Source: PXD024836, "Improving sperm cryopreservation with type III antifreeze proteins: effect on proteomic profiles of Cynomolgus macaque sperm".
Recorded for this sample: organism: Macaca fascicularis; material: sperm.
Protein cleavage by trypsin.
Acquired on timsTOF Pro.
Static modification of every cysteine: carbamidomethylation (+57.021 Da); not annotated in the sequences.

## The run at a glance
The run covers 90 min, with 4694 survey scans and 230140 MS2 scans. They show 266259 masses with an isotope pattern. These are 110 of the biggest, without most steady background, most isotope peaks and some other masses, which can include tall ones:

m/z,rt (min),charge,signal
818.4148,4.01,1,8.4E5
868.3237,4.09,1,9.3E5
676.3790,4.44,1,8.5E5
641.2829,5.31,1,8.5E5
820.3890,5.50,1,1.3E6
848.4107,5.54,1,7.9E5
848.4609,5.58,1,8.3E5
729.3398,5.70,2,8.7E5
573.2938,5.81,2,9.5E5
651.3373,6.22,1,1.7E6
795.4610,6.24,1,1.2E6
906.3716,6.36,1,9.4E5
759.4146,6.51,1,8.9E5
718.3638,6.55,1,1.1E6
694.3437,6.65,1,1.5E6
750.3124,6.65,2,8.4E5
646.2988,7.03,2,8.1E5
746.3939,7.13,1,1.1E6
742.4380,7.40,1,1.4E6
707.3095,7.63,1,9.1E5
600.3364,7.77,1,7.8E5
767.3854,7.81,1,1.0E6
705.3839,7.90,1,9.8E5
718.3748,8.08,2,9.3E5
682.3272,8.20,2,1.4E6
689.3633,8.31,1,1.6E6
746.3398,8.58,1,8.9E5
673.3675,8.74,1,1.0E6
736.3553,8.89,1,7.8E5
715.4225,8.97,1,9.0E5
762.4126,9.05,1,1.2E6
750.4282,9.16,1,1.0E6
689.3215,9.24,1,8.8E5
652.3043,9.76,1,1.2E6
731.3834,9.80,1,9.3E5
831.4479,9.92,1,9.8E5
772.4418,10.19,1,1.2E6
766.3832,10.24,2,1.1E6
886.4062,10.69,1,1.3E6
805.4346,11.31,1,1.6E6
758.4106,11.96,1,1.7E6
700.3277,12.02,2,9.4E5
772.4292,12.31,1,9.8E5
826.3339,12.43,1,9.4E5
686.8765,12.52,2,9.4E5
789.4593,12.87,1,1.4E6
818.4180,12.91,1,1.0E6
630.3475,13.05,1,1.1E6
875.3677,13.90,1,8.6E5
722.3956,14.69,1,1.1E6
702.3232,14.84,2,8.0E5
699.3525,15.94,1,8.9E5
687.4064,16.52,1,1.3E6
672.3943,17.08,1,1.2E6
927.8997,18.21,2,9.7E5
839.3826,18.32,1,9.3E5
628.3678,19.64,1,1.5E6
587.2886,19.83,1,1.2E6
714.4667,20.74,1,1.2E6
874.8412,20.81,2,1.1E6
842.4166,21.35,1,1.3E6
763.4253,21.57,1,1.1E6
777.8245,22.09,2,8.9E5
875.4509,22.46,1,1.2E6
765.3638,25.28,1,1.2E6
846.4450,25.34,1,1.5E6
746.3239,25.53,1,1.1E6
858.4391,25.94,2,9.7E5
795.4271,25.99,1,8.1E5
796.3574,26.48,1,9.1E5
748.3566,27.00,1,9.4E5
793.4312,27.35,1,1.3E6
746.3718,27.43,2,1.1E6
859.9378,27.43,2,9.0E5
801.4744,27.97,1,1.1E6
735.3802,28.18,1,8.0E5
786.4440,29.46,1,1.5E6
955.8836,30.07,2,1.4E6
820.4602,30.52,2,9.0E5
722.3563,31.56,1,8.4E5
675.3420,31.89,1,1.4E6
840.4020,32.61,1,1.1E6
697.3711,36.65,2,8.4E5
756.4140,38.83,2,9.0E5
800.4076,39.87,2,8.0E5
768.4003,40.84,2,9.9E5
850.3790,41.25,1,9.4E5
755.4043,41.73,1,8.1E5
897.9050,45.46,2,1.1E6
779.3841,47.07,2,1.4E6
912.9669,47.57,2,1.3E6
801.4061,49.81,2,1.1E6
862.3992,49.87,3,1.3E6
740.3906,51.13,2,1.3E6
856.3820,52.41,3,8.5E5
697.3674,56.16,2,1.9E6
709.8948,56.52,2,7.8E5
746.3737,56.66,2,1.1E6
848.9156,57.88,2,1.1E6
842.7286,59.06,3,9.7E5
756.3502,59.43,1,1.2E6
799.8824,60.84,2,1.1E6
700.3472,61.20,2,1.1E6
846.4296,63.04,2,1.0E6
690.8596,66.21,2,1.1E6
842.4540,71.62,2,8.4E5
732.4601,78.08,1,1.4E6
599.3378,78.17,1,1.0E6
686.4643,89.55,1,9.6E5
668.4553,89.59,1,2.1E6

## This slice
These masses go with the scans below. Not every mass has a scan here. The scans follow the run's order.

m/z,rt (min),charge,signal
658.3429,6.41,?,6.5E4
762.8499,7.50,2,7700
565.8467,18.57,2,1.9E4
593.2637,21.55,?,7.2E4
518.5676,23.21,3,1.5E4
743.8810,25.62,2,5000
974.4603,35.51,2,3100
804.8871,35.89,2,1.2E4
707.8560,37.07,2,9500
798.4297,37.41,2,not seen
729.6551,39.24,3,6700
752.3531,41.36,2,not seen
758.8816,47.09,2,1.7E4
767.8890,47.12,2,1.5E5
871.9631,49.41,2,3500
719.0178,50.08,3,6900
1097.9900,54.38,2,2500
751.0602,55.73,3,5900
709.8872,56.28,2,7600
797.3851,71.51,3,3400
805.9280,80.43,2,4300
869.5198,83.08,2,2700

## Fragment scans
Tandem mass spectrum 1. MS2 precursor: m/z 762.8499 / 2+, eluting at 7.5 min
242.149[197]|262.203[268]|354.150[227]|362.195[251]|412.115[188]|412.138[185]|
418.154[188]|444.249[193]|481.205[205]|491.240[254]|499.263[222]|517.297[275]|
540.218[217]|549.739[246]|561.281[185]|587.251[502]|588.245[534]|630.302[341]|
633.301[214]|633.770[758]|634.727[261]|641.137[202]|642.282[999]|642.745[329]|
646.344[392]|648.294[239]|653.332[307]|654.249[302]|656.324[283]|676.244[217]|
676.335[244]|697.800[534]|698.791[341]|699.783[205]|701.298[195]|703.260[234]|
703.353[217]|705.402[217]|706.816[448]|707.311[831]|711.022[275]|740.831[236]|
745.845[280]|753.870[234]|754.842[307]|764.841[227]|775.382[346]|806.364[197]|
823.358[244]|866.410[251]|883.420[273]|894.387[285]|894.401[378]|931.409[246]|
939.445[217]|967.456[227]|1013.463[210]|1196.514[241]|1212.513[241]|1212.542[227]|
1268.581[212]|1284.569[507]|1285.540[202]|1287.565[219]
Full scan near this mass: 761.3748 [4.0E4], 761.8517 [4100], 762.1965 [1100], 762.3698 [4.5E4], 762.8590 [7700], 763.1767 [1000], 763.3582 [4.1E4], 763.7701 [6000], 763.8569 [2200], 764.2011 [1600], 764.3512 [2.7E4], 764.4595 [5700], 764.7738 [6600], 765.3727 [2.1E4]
Leading candidate: LQANCYEEVKDR (confidence 99%)
Fragment assignments: b2+ 242.149, y4+ 517.297, y8++ 549.739, b5+ 587.251, y10-NH3++ 633.770, y10++ 642.282, y5+ 646.344, y11-NH3++ 697.800, y6+ 775.382, y9+ 1212.542

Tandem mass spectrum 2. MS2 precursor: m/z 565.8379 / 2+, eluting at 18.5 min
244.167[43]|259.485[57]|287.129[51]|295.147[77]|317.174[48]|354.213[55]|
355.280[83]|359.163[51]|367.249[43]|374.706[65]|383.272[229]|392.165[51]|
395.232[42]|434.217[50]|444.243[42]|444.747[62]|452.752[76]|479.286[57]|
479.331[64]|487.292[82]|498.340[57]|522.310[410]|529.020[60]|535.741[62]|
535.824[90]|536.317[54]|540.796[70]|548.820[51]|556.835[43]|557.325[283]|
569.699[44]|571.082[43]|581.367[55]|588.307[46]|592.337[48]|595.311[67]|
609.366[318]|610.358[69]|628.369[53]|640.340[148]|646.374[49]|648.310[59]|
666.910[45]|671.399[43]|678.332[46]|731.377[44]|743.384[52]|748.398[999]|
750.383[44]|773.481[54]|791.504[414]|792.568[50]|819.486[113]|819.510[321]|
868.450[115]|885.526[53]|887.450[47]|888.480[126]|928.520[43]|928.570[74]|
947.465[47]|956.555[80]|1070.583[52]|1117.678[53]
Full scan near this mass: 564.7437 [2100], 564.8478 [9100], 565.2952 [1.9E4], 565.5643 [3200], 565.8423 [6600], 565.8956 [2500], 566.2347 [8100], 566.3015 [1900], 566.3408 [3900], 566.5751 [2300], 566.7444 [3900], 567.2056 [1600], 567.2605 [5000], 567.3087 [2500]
Leading candidate: LLRPEPLHR (confidence 99%)
Fragment assignments: y2-NH3+ 295.147, y5-H2O++ 317.174, a3+ 355.280, y6++ 374.706, b3+ 383.272, y7-NH3++ 444.243, y7++ 452.752, y4+ 522.310, precursor-H2O++ 556.835, precursor-NH3++ 557.325, a5+ 581.367, b5-NH3+ 592.337, b5+ 609.366, y6-NH3+ 731.377, y6+ 748.398, a7+ 791.504, b7+ 819.510, b8+ 956.555

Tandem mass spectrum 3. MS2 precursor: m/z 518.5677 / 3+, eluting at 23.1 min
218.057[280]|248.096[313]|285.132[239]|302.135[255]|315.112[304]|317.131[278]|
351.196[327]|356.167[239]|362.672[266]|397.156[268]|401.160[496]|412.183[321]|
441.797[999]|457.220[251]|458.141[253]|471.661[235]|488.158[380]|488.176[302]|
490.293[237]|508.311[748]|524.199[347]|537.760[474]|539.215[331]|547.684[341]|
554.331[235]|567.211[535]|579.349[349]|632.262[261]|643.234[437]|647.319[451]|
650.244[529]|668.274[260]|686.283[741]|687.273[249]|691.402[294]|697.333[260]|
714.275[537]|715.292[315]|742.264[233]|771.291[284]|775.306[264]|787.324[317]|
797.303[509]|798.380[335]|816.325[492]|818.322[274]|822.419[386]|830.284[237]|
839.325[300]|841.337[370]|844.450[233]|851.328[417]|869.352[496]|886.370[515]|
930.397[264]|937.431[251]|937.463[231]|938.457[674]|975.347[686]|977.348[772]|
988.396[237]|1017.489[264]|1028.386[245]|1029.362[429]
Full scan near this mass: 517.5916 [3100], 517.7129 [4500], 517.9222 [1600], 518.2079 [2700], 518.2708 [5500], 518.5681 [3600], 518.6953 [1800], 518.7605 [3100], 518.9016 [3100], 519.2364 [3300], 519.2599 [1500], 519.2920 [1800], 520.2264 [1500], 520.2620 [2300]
Leading candidate: CTAFHDNEATFLK (confidence 70%)
Fragment assignments: int(EAT) 302.135, b3-H2O+ 315.112, int(AFH) 356.167, b8++ 488.176, y4-H2O+ 490.293, y4+ 508.311, y9++ 537.760, y5+ 579.349, y12++ 697.333, b6-H2O+ 714.275, y7+ 822.419, y8+ 937.463, b8+ 975.347, b9-H2O+ 1028.386, b9-NH3+ 1029.362

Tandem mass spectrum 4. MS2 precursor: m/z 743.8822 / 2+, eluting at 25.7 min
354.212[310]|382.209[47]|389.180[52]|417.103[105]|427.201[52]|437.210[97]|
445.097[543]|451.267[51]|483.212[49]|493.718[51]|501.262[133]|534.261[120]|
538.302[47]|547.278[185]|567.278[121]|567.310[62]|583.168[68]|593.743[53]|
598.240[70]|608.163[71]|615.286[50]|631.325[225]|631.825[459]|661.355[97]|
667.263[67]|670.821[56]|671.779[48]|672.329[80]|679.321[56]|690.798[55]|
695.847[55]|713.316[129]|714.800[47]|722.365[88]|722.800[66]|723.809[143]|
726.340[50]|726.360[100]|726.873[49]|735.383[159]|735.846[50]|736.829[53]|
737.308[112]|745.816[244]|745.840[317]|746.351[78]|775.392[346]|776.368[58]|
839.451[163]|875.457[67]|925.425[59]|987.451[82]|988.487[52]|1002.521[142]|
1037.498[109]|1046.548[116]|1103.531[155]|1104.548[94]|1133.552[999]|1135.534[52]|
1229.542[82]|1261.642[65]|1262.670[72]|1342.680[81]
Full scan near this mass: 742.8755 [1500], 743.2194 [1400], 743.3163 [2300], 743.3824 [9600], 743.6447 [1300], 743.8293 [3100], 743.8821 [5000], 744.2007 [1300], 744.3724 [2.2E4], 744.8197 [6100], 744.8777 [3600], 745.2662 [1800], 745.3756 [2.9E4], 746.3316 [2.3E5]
Leading candidate: PQKPSGGTSICGGLK (confidence 70%)
Fragment assignments: b3+ 354.212, b4+ 451.267, y5+ 534.261, b5+ 538.302, y12++ 567.278, y13++ 631.325, b14++ 670.821, precursor-NH3++ 735.383, y12+ 1133.552, y13+ 1261.642

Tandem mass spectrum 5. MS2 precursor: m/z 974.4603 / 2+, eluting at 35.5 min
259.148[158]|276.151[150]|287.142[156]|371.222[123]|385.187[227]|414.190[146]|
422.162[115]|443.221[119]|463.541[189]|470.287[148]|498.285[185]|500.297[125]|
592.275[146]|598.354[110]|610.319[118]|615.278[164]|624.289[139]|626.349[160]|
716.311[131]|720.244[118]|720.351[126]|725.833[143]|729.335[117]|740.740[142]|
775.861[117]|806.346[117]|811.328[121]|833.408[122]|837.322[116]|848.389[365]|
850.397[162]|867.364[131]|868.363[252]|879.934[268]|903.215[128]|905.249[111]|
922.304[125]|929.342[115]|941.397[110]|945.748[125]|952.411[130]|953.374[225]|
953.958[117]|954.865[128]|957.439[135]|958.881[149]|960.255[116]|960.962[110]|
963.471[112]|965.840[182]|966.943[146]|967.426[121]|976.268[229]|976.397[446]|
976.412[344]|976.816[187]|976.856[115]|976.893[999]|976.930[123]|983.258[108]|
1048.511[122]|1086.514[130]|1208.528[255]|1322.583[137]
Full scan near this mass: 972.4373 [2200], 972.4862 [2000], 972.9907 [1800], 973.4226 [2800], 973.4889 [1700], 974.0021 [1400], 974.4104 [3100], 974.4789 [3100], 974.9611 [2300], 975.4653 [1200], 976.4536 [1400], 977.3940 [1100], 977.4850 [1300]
Leading candidate: LGDIVQNCSLEDSQIEK (confidence 70%)
Fragment assignments: y2+ 276.151, y3-H2O+ 371.222, b5+ 498.285, a6+ 598.354, b6+ 626.349, y12++ 725.833, y7+ 848.389, y9+ 1048.511, y10+ 1208.528, y11+ 1322.583

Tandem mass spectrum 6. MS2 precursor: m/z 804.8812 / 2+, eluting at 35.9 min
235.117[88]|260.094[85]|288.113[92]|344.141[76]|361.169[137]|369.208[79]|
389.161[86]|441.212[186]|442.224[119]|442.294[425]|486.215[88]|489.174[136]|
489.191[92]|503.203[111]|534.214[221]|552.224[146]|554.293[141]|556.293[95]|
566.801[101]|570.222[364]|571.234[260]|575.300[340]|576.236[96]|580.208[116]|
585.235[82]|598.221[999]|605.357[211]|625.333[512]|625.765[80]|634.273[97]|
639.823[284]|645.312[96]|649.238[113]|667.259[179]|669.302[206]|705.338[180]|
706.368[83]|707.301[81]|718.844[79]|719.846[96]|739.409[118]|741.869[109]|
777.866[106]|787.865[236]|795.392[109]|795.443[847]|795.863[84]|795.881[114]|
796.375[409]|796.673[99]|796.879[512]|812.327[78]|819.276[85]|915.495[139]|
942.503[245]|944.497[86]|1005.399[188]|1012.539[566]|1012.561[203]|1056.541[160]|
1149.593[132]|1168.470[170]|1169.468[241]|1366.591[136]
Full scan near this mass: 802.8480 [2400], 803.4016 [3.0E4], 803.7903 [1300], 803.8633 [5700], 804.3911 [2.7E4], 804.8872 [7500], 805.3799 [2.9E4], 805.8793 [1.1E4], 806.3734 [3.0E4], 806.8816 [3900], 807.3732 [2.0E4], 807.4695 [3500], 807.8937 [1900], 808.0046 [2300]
Leading candidate: ATDTYNFGIALEHR picked at isotope +1 (confidence 70%); else ATDTYN(deam)FGIALEHR (confidence 20%)
The 1 Da shift has two readings: isotope or deamidation.
Fragment assignments, taking the likeliest candidate: b3+ 288.113, a4+ 361.169, b4+ 389.161, y3+ 441.212, b5-H2O+ 534.214, b5+ 552.224, y4+ 554.293, y5+ 625.333, b6-NH3+ 649.238, y7+ 795.443, precursor-NH3++ 795.881, y8+ 942.503, y9+ 1056.541

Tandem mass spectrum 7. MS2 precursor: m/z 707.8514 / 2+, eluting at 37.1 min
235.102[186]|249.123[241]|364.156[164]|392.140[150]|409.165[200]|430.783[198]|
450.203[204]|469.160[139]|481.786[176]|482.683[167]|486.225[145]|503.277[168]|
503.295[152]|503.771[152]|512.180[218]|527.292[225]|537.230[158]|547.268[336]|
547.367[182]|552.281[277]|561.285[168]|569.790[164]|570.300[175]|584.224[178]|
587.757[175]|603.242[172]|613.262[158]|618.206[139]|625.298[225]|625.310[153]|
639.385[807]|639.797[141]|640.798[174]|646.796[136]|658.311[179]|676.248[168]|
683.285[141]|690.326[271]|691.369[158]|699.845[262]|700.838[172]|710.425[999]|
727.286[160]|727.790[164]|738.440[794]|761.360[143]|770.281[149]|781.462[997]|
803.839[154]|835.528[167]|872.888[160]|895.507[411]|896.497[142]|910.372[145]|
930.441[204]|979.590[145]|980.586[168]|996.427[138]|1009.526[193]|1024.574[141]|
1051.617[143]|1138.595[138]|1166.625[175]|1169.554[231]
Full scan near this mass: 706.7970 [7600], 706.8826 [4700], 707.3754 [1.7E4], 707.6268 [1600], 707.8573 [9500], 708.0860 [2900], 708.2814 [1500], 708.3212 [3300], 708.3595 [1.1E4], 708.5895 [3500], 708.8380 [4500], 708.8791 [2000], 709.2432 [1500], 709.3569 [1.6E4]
Leading candidate: FEDQNAATHLIR (confidence 99%)
Fragment assignments: a2+ 249.123, a3+ 364.156, b3+ 392.140, y9-H2O++ 503.277, y9-NH3++ 503.771, y10-NH3++ 561.285, y10++ 569.790, y11-H2O++ 625.310, y5+ 639.385, y6+ 710.425, y7+ 781.462, y8+ 895.507, b9-H2O+ 996.427, y10+ 1138.595

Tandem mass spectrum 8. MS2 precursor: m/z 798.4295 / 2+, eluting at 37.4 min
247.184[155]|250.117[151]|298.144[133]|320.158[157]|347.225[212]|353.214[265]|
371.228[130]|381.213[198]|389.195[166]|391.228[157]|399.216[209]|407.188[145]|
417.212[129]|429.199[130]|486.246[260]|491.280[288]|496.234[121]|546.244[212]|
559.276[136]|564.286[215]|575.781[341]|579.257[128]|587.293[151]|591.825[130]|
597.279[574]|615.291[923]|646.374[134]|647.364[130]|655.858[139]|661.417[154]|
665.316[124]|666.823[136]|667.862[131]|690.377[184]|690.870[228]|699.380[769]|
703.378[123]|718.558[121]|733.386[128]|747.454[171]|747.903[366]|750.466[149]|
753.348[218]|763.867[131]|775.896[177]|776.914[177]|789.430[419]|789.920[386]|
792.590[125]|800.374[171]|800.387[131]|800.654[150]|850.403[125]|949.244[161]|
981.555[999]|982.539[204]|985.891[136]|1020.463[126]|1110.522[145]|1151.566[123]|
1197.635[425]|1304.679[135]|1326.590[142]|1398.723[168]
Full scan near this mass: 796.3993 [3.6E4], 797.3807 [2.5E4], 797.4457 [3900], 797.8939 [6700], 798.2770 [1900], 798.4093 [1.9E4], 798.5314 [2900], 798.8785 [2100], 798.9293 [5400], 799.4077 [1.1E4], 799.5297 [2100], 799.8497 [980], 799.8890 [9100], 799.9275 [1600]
Leading candidate: TPSLSEPHSTLVTVK (confidence 99%)
Fragment assignments: y3+ 347.225, b4-H2O+ 381.213, b4+ 399.216, b5+ 486.246, y9++ 491.280, b11++ 575.781, a6+ 587.293, b6-H2O+ 597.279, b6+ 615.291, y12++ 655.858, b13-H2O++ 666.823, y13-H2O++ 690.377, y13-NH3++ 690.870, y13++ 699.380, y7+ 747.454, y14++ 747.903, precursor-H2O++ 789.430, precursor-NH3++ 789.920, y9+ 981.555, y11+ 1197.635

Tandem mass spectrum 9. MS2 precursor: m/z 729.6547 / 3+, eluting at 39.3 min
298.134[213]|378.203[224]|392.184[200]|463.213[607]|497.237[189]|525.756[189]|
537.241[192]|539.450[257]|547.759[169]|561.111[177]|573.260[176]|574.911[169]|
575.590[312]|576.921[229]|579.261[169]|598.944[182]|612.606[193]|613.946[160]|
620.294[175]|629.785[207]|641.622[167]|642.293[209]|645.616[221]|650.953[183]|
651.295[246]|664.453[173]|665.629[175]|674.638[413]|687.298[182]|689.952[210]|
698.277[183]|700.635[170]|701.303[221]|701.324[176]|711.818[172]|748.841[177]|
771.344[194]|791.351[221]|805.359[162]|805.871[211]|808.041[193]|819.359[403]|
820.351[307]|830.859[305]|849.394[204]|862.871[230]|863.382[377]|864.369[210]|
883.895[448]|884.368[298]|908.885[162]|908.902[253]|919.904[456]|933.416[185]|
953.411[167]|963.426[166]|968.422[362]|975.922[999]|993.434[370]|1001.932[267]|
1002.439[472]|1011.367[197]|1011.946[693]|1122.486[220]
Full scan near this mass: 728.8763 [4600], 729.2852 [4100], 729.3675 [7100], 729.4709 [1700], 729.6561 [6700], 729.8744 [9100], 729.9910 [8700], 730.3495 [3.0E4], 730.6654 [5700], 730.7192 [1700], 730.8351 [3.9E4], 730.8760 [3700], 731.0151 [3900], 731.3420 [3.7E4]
Leading candidate: SPWGCVGHGALYHSQSPEAF (confidence 85%)
Fragment assignments: int(PEA) 298.134, y4+ 463.213, b6+ 687.298, b13++ 711.818, b15++ 819.359, b16++ 862.871, y8-H2O+ 884.368, y17++ 908.902, b18++ 975.922, y18-NH3++ 993.434, y18++ 1001.932, b19-H2O++ 1002.439, b11+ 1122.486

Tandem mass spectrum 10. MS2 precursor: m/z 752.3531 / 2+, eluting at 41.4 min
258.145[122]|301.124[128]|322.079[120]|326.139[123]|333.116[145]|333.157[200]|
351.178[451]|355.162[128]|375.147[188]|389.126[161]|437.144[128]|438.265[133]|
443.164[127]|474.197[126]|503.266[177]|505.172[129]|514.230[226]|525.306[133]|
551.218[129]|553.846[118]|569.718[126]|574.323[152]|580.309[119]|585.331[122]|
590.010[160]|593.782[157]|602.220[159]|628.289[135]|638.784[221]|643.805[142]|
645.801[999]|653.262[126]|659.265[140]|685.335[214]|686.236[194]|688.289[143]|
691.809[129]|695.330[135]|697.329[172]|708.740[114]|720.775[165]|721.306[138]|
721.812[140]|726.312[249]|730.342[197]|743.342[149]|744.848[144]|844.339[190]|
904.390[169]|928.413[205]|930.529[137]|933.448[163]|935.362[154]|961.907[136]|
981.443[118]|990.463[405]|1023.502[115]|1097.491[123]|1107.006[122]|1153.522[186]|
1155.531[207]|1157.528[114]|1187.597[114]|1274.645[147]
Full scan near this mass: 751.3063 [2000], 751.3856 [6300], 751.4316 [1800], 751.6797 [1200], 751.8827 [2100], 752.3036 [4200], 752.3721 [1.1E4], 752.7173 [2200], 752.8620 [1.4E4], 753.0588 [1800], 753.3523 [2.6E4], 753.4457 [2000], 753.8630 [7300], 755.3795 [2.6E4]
Leading candidate: NVHYGGVQNLCSR (confidence 99%)
Fragment assignments: b3+ 351.178, b4+ 514.230, b6+ 628.289, y11++ 645.801, y12++ 695.330, precursor-H2O++ 743.342, y8+ 933.448, y9+ 990.463, y10+ 1153.522

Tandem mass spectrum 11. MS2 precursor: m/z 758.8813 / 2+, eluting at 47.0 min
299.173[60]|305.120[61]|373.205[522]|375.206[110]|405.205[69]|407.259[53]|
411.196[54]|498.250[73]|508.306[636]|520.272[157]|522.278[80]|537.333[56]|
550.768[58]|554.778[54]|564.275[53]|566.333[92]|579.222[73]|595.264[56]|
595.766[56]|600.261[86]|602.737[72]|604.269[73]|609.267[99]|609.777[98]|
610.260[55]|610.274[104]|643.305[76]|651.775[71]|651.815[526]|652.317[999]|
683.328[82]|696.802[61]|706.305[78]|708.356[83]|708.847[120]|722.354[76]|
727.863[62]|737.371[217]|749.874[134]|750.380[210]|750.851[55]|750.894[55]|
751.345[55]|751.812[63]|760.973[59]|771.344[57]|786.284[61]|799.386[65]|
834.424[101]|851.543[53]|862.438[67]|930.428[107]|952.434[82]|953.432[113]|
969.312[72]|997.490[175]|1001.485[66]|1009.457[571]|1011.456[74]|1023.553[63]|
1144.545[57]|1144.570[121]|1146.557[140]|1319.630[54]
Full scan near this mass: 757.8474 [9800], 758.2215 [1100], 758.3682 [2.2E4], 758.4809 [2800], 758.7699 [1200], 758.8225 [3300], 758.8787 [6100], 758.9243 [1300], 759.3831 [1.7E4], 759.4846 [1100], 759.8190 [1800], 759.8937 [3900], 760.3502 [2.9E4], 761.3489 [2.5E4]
Leading candidate: unidentified

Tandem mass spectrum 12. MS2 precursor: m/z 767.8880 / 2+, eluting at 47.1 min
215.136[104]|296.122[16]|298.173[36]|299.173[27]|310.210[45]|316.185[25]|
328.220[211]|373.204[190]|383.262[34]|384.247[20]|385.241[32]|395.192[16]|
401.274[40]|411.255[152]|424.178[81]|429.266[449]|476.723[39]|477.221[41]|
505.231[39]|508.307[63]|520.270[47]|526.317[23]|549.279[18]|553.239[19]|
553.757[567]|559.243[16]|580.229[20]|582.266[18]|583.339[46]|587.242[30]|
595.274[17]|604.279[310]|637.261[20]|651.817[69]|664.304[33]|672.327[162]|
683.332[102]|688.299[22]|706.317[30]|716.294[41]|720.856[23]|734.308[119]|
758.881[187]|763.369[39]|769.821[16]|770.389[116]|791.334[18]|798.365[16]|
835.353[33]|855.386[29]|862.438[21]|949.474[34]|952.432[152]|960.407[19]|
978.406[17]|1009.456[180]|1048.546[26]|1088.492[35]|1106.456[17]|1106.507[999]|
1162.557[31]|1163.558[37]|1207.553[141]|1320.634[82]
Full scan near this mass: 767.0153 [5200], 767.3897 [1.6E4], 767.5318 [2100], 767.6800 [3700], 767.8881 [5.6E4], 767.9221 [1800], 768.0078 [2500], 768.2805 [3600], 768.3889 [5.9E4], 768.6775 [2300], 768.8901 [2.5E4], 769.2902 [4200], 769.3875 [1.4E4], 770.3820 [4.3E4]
Leading candidate: TLLTPGPGDYFPEK (confidence 99%)
Fragment assignments: b2+ 215.136, b3-H2O+ 310.210, b3+ 328.220, y3+ 373.204, a4+ 401.274, b4-H2O+ 411.255, int(PGPGD) 424.178, b4+ 429.266, y8++ 476.723, y8++ iso1 477.221, y9++ 505.231, b5-H2O+ 508.307, y4+ 520.270, b5+ 526.317, y10++ 553.757, b6+ 583.339, int(PGPGDY) 587.242, y11-H2O++ 595.274, y11++ 604.279, y12-H2O++ 651.817, y5+ 683.332, precursor-H2O++ 758.881, y6+ 798.365, y7+ 855.386, y8+ 952.432, y9+ 1009.456, y10-H2O+ 1088.492, y10+ 1106.507, b11+ 1162.557, b11+ iso1 1163.558, y11+ 1207.553, y12+ 1320.634

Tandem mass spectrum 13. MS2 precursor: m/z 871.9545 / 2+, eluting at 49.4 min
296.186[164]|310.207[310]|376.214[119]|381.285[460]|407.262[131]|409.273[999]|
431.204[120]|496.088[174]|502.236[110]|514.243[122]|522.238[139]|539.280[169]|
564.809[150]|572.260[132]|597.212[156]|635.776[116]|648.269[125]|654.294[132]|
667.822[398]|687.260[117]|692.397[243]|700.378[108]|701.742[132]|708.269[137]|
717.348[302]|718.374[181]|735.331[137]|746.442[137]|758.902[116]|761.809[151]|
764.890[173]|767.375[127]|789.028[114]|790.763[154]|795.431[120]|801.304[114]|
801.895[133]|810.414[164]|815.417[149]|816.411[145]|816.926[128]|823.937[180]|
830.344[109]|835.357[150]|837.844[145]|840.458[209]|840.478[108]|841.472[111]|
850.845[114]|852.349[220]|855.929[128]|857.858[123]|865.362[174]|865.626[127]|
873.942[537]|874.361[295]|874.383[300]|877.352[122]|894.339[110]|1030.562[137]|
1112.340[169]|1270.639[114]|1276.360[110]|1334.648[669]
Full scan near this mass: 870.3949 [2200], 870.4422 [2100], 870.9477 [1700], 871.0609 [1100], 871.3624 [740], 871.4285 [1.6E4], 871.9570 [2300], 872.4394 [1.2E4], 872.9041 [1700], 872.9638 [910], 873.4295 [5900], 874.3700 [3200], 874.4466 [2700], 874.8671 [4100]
Leading candidate: LPVVPGEEETTILM(ox)AK (confidence 90%)
Fragment assignments: b3+ 310.207, a4+ 381.285, b4+ 409.273, y12++ 667.822, b7+ 692.397, y13++ 717.348, y15++ 815.417, y12-CH4SO+ 1270.639, y12+ 1334.648

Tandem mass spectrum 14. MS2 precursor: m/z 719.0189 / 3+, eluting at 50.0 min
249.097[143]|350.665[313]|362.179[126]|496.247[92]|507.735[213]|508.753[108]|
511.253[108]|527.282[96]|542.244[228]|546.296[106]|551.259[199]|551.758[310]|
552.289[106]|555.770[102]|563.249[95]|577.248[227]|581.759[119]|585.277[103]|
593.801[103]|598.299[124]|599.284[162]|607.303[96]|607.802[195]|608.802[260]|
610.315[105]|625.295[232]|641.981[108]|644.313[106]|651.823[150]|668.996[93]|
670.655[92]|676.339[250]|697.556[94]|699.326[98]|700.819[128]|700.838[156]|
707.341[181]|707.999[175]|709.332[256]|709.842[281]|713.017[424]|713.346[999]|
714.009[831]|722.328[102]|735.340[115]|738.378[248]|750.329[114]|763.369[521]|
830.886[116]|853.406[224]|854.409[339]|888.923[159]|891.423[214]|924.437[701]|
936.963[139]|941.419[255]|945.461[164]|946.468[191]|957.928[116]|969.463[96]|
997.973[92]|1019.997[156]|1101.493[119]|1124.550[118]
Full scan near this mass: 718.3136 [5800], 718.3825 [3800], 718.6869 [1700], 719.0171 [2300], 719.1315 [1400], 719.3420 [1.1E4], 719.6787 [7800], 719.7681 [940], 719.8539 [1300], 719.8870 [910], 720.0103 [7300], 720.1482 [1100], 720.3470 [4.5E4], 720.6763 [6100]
Leading candidate: QHLSNHVTNSLADLEAFMK (confidence 90%)
Fragment assignments: b2-NH3+ 249.097, b3-NH3+ 362.179, y4+ 496.247, b9-NH3++ 507.735, b5-NH3+ 563.249, b11-H2O++ 607.303, y5+ 625.295, b12++ 651.823, b6-H2O+ 699.326, b13-NH3++ 700.819, b13++ 709.332, precursor-H2O+++ 713.017, precursor-NH3+++ 713.346, y6+ 738.378, y7+ 853.406, y16++ 888.923, y8+ 924.437, y17++ 945.461, b10-NH3+ 1101.493, y10+ 1124.550

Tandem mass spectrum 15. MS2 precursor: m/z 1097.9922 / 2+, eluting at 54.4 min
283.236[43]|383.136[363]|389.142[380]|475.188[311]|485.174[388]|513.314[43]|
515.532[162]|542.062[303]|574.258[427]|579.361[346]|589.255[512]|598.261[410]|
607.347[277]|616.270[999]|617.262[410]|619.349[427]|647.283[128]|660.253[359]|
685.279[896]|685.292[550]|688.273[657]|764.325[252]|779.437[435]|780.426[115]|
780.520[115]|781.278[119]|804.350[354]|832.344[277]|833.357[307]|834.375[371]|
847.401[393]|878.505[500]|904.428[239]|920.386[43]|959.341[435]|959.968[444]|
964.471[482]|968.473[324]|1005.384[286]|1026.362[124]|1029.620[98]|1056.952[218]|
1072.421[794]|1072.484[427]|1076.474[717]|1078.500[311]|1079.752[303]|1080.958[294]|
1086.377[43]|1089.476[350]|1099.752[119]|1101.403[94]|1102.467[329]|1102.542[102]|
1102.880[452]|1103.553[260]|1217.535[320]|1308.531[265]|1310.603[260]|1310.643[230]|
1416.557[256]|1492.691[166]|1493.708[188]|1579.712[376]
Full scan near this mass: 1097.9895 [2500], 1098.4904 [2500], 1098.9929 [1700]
Leading candidate: EMQNLSFQDCYSNKFLK(carb) (confidence 35%)
Fragment assignments: b3+ 389.142, b4-H2O+ 485.174, b5-H2O+ 598.261, b5+ 616.270, b6-H2O+ 685.292, y6+ 779.437, b7-NH3+ 833.357, precursor-NH3++ 1089.476, y8+ 1102.542, b11+ 1416.557, y11+ 1492.691, y12+ 1579.712

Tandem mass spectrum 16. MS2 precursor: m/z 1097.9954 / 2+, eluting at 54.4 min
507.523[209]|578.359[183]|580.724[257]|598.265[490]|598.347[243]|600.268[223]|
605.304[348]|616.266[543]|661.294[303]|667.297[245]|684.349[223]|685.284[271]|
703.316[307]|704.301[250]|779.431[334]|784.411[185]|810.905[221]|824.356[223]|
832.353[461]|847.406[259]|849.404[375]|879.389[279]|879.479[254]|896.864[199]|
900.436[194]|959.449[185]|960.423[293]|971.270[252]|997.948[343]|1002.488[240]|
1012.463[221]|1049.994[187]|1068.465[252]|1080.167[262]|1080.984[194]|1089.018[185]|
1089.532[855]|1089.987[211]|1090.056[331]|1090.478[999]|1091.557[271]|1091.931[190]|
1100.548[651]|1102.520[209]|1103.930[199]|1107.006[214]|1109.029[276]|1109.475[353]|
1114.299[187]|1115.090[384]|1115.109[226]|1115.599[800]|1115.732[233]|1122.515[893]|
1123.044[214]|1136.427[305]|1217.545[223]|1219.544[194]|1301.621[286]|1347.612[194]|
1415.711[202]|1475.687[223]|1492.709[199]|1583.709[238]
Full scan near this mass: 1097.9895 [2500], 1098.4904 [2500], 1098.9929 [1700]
Leading candidate: EMQNLSFQDCYSNKFLK(carb) (confidence 25%); else EMQNLSFQDCYSNK(carb)FLK (confidence 15%)
The site of the modification is ambiguous.
Fragment assignments, taking the likeliest candidate: y4+ 578.359, y9-H2O++ 600.268, b5+ 616.266, b6-H2O+ 685.284, y6+ 779.431, b7-H2O+ 832.353, y8+ 1102.520, y9+ 1217.545

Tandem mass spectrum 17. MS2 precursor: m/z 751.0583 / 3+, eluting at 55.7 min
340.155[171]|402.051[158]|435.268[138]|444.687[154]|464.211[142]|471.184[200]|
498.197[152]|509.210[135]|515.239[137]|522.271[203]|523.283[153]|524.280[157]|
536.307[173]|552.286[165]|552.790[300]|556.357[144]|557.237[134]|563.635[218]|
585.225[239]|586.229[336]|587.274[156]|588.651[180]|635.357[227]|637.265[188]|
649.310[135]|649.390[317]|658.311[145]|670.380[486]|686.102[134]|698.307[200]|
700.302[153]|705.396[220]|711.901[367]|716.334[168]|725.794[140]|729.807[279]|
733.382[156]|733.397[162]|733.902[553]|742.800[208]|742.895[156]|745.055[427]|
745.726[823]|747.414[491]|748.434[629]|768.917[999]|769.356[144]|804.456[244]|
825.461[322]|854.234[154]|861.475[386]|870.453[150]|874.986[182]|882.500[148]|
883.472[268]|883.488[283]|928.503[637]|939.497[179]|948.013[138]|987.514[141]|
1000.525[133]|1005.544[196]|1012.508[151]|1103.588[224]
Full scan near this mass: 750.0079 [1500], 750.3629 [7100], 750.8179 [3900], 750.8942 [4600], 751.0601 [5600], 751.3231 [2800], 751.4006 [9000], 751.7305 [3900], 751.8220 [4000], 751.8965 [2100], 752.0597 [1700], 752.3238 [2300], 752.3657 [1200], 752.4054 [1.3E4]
Leading candidate: QDLMNIAGTTLSSK(carb)LLTHHK (confidence 35%)
Fragment assignments: b3-NH3+ 340.155, b4-NH3+ 471.184, y4+ 522.271, b5-NH3+ 585.225, y5+ 635.357, b6-NH3+ 698.307, y13++ 733.397, precursor-H2O+++ 745.055, y6+ 748.434, y14++ 768.917, b7-NH3+ 769.356, y15++ 825.461, y16++ 882.500, y17-NH3++ 939.497, y17++ 948.013

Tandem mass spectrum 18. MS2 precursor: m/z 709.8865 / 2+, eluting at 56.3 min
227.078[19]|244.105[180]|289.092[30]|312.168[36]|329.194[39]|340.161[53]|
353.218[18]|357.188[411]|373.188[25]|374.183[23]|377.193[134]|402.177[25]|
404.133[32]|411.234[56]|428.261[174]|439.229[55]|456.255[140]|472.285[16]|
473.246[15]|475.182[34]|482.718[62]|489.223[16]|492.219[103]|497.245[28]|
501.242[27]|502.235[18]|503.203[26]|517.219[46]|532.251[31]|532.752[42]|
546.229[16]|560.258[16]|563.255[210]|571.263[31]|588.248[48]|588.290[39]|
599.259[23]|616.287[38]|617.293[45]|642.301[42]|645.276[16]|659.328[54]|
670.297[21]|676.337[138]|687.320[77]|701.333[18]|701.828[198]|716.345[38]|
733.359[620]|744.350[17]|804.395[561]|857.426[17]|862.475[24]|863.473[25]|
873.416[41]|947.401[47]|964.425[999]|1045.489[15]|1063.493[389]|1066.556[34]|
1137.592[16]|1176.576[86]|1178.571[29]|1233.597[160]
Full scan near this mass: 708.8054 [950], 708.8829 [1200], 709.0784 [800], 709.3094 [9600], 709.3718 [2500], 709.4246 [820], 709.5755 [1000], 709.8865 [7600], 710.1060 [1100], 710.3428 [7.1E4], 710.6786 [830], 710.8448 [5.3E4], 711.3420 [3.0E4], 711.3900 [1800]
Leading candidate: APLAGFGYGLPISR (confidence 30%)
Fragment assignments: b4+ 353.218, y4+ 472.285, y8+ 862.475, y8+ iso1 863.473, y10+ 1066.556, y11+ 1137.592

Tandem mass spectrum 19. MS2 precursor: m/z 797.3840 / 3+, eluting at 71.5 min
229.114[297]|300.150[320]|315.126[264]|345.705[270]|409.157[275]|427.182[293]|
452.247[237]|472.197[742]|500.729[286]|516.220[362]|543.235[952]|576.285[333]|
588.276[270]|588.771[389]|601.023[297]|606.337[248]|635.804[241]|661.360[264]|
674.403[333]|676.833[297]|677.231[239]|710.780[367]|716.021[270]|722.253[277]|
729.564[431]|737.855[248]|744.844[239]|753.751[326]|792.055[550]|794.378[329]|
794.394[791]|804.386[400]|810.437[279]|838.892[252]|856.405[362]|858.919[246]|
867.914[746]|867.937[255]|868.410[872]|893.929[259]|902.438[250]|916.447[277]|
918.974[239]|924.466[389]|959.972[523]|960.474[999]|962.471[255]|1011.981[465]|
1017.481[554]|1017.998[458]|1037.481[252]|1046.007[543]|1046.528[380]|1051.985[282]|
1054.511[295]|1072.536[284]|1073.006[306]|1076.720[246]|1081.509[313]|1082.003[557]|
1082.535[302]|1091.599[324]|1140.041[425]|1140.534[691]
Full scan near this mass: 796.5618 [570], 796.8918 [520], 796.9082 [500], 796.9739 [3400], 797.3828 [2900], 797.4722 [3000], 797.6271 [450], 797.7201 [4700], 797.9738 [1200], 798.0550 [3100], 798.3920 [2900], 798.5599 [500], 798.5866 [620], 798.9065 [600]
Leading candidate: LDAGDALFVEAIHTDTDNFGIR (confidence 99%)
Fragment assignments: b2+ 229.114, b3+ 300.150, int(AGDA) 315.126, b5+ 472.197, b6+ 543.235, y10++ 588.276, y5+ 606.337, y11-H2O++ 635.804, b13++ 676.833, y13++ 744.844, y14++ 794.394, y7-H2O+ 804.386, y15-H2O++ 858.919, y15++ 867.937, b9+ 902.438, y16++ 924.466, y17++ 959.972, y17++ iso1 960.474, y18++ 1017.481, y19-NH3++ 1037.481, y19++ 1046.007, b20++ 1051.985, y20-H2O++ 1072.536, y20-NH3++ 1073.006, y20++ 1081.509, y20++ iso1 1082.003

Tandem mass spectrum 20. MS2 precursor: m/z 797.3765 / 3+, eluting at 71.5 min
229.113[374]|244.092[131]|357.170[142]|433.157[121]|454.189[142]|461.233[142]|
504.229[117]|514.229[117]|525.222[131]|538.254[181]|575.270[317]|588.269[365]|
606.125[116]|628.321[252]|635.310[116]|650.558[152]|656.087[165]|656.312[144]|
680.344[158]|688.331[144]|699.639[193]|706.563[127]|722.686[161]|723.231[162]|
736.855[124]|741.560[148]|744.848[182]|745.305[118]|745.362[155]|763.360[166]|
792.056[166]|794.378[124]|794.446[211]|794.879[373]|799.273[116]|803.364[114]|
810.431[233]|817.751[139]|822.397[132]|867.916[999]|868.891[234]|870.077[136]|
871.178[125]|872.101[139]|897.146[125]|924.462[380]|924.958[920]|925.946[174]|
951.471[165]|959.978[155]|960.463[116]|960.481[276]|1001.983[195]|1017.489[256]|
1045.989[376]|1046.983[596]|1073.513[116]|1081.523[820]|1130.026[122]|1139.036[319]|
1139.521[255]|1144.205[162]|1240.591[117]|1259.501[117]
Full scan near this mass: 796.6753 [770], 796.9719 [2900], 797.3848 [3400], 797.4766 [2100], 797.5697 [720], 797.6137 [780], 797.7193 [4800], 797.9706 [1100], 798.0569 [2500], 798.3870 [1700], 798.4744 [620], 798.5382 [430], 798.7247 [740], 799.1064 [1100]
The same precursor as scan 19 and at about the same time. Shared peaks include scan 19's y10++, y13++, y14++, y16++, y17++, y18++, y19++ and y20++.
Leading candidate: LDAGDALFVEAIHTDTDNFGIR (confidence 90%)
Fragment assignments: b2+ 229.113, int(DAG) 244.092, b4+ 357.170, b5-H2O+ 454.189, b6-H2O+ 525.222, y10++ 588.269, a7+ 628.321, b7+ 656.312, y12++ 680.344, y13++ 744.848, y14++ 794.378, y7+ 822.397, y15++ 867.916, y16++ 924.462, y17-NH3++ 951.471, y17++ 959.978, y17++ iso1 960.481, y18++ 1017.489, y19++ 1045.989, y20++ 1081.523, y21-H2O++ 1130.026, y21++ 1139.036

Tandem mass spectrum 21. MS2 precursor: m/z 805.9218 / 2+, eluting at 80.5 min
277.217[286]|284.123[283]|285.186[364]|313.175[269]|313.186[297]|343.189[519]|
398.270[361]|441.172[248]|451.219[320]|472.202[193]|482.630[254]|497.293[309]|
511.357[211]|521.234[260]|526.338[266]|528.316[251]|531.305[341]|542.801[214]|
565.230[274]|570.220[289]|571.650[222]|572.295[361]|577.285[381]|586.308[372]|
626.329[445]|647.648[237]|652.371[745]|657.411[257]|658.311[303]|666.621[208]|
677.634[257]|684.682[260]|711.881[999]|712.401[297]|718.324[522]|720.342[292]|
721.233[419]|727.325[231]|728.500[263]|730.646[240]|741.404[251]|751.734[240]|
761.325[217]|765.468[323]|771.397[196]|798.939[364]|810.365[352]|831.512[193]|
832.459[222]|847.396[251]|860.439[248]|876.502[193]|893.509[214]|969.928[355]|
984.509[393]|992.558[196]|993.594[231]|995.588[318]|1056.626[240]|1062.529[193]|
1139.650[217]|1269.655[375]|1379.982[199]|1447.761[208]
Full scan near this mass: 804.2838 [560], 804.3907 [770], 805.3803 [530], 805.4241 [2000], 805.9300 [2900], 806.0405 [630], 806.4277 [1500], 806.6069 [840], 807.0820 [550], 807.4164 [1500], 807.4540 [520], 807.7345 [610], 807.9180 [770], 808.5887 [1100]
Leading candidate: TSPDAFVQIALQLAH (confidence 80%)
Fragment assignments: y4-NH3+ 451.219, b5+ 472.202, y6+ 652.371, y13++ 711.881, b7+ 718.324, y7+ 765.468, y8-NH3+ 876.502, y8+ 893.509, y10+ 1139.650

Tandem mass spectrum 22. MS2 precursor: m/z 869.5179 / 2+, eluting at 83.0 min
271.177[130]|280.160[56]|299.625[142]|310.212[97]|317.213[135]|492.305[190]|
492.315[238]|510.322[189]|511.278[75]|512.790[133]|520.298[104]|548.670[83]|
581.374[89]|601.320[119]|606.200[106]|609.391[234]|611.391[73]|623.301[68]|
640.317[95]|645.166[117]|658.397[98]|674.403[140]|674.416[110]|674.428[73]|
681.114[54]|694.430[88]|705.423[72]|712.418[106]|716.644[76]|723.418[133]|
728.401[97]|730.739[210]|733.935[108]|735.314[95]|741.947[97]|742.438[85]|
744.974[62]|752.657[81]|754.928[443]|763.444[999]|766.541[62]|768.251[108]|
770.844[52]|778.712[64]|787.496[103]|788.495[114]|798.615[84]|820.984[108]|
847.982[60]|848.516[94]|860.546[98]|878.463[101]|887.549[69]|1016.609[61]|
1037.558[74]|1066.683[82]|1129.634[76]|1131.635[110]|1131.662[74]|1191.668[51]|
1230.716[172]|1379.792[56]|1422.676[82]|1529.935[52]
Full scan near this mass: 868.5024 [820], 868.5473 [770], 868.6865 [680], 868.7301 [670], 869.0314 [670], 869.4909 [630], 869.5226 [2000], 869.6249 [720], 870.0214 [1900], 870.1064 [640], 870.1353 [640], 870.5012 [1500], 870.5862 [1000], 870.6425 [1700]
Leading candidate: VLPSIVNEVLK(carb)SVVAK (confidence 35%)
Fragment assignments: b3+ 310.212, y3+ 317.213, b5-H2O+ 492.315, b5+ 510.322, b6+ 609.391, y6+ 674.416, b7-H2O+ 705.423, y14-NH3++ 754.928, y14++ 763.444, y7+ 787.496, y10+ 1129.634

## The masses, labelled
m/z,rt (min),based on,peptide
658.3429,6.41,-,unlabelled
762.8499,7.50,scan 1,LQANCYEEVKDR
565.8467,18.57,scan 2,LLRPEPLHR
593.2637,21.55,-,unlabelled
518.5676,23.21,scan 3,CTAFHDNEATFLK (uncertain)
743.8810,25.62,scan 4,PQKPSGGTSICGGLK (uncertain)
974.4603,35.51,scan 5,LGDIVQNCSLEDSQIEK (uncertain)
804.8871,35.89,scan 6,ATDTYNFGIALEHR picked at isotope +1 (uncertain)
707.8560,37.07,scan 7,FEDQNAATHLIR
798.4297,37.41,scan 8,TPSLSEPHSTLVTVK
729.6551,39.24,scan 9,SPWGCVGHGALYHSQSPEAF
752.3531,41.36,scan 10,NVHYGGVQNLCSR
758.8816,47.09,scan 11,unlabelled
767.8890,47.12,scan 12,TLLTPGPGDYFPEK
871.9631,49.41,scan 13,LPVVPGEEETTILM(ox)AK
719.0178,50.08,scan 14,QHLSNHVTNSLADLEAFMK
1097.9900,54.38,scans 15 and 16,EMQNLSFQDCYSNKFLK(carb) (only a guess)
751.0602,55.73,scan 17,QDLMNIAGTTLSSK(carb)LLTHHK (only a guess)
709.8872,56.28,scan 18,APLAGFGYGLPISR (only a guess)
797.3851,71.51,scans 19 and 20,LDAGDALFVEAIHTDTDNFGIR
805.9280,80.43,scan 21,TSPDAFVQIALQLAH (uncertain)
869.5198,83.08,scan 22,VLPSIVNEVLK(carb)SVVAK (only a guess)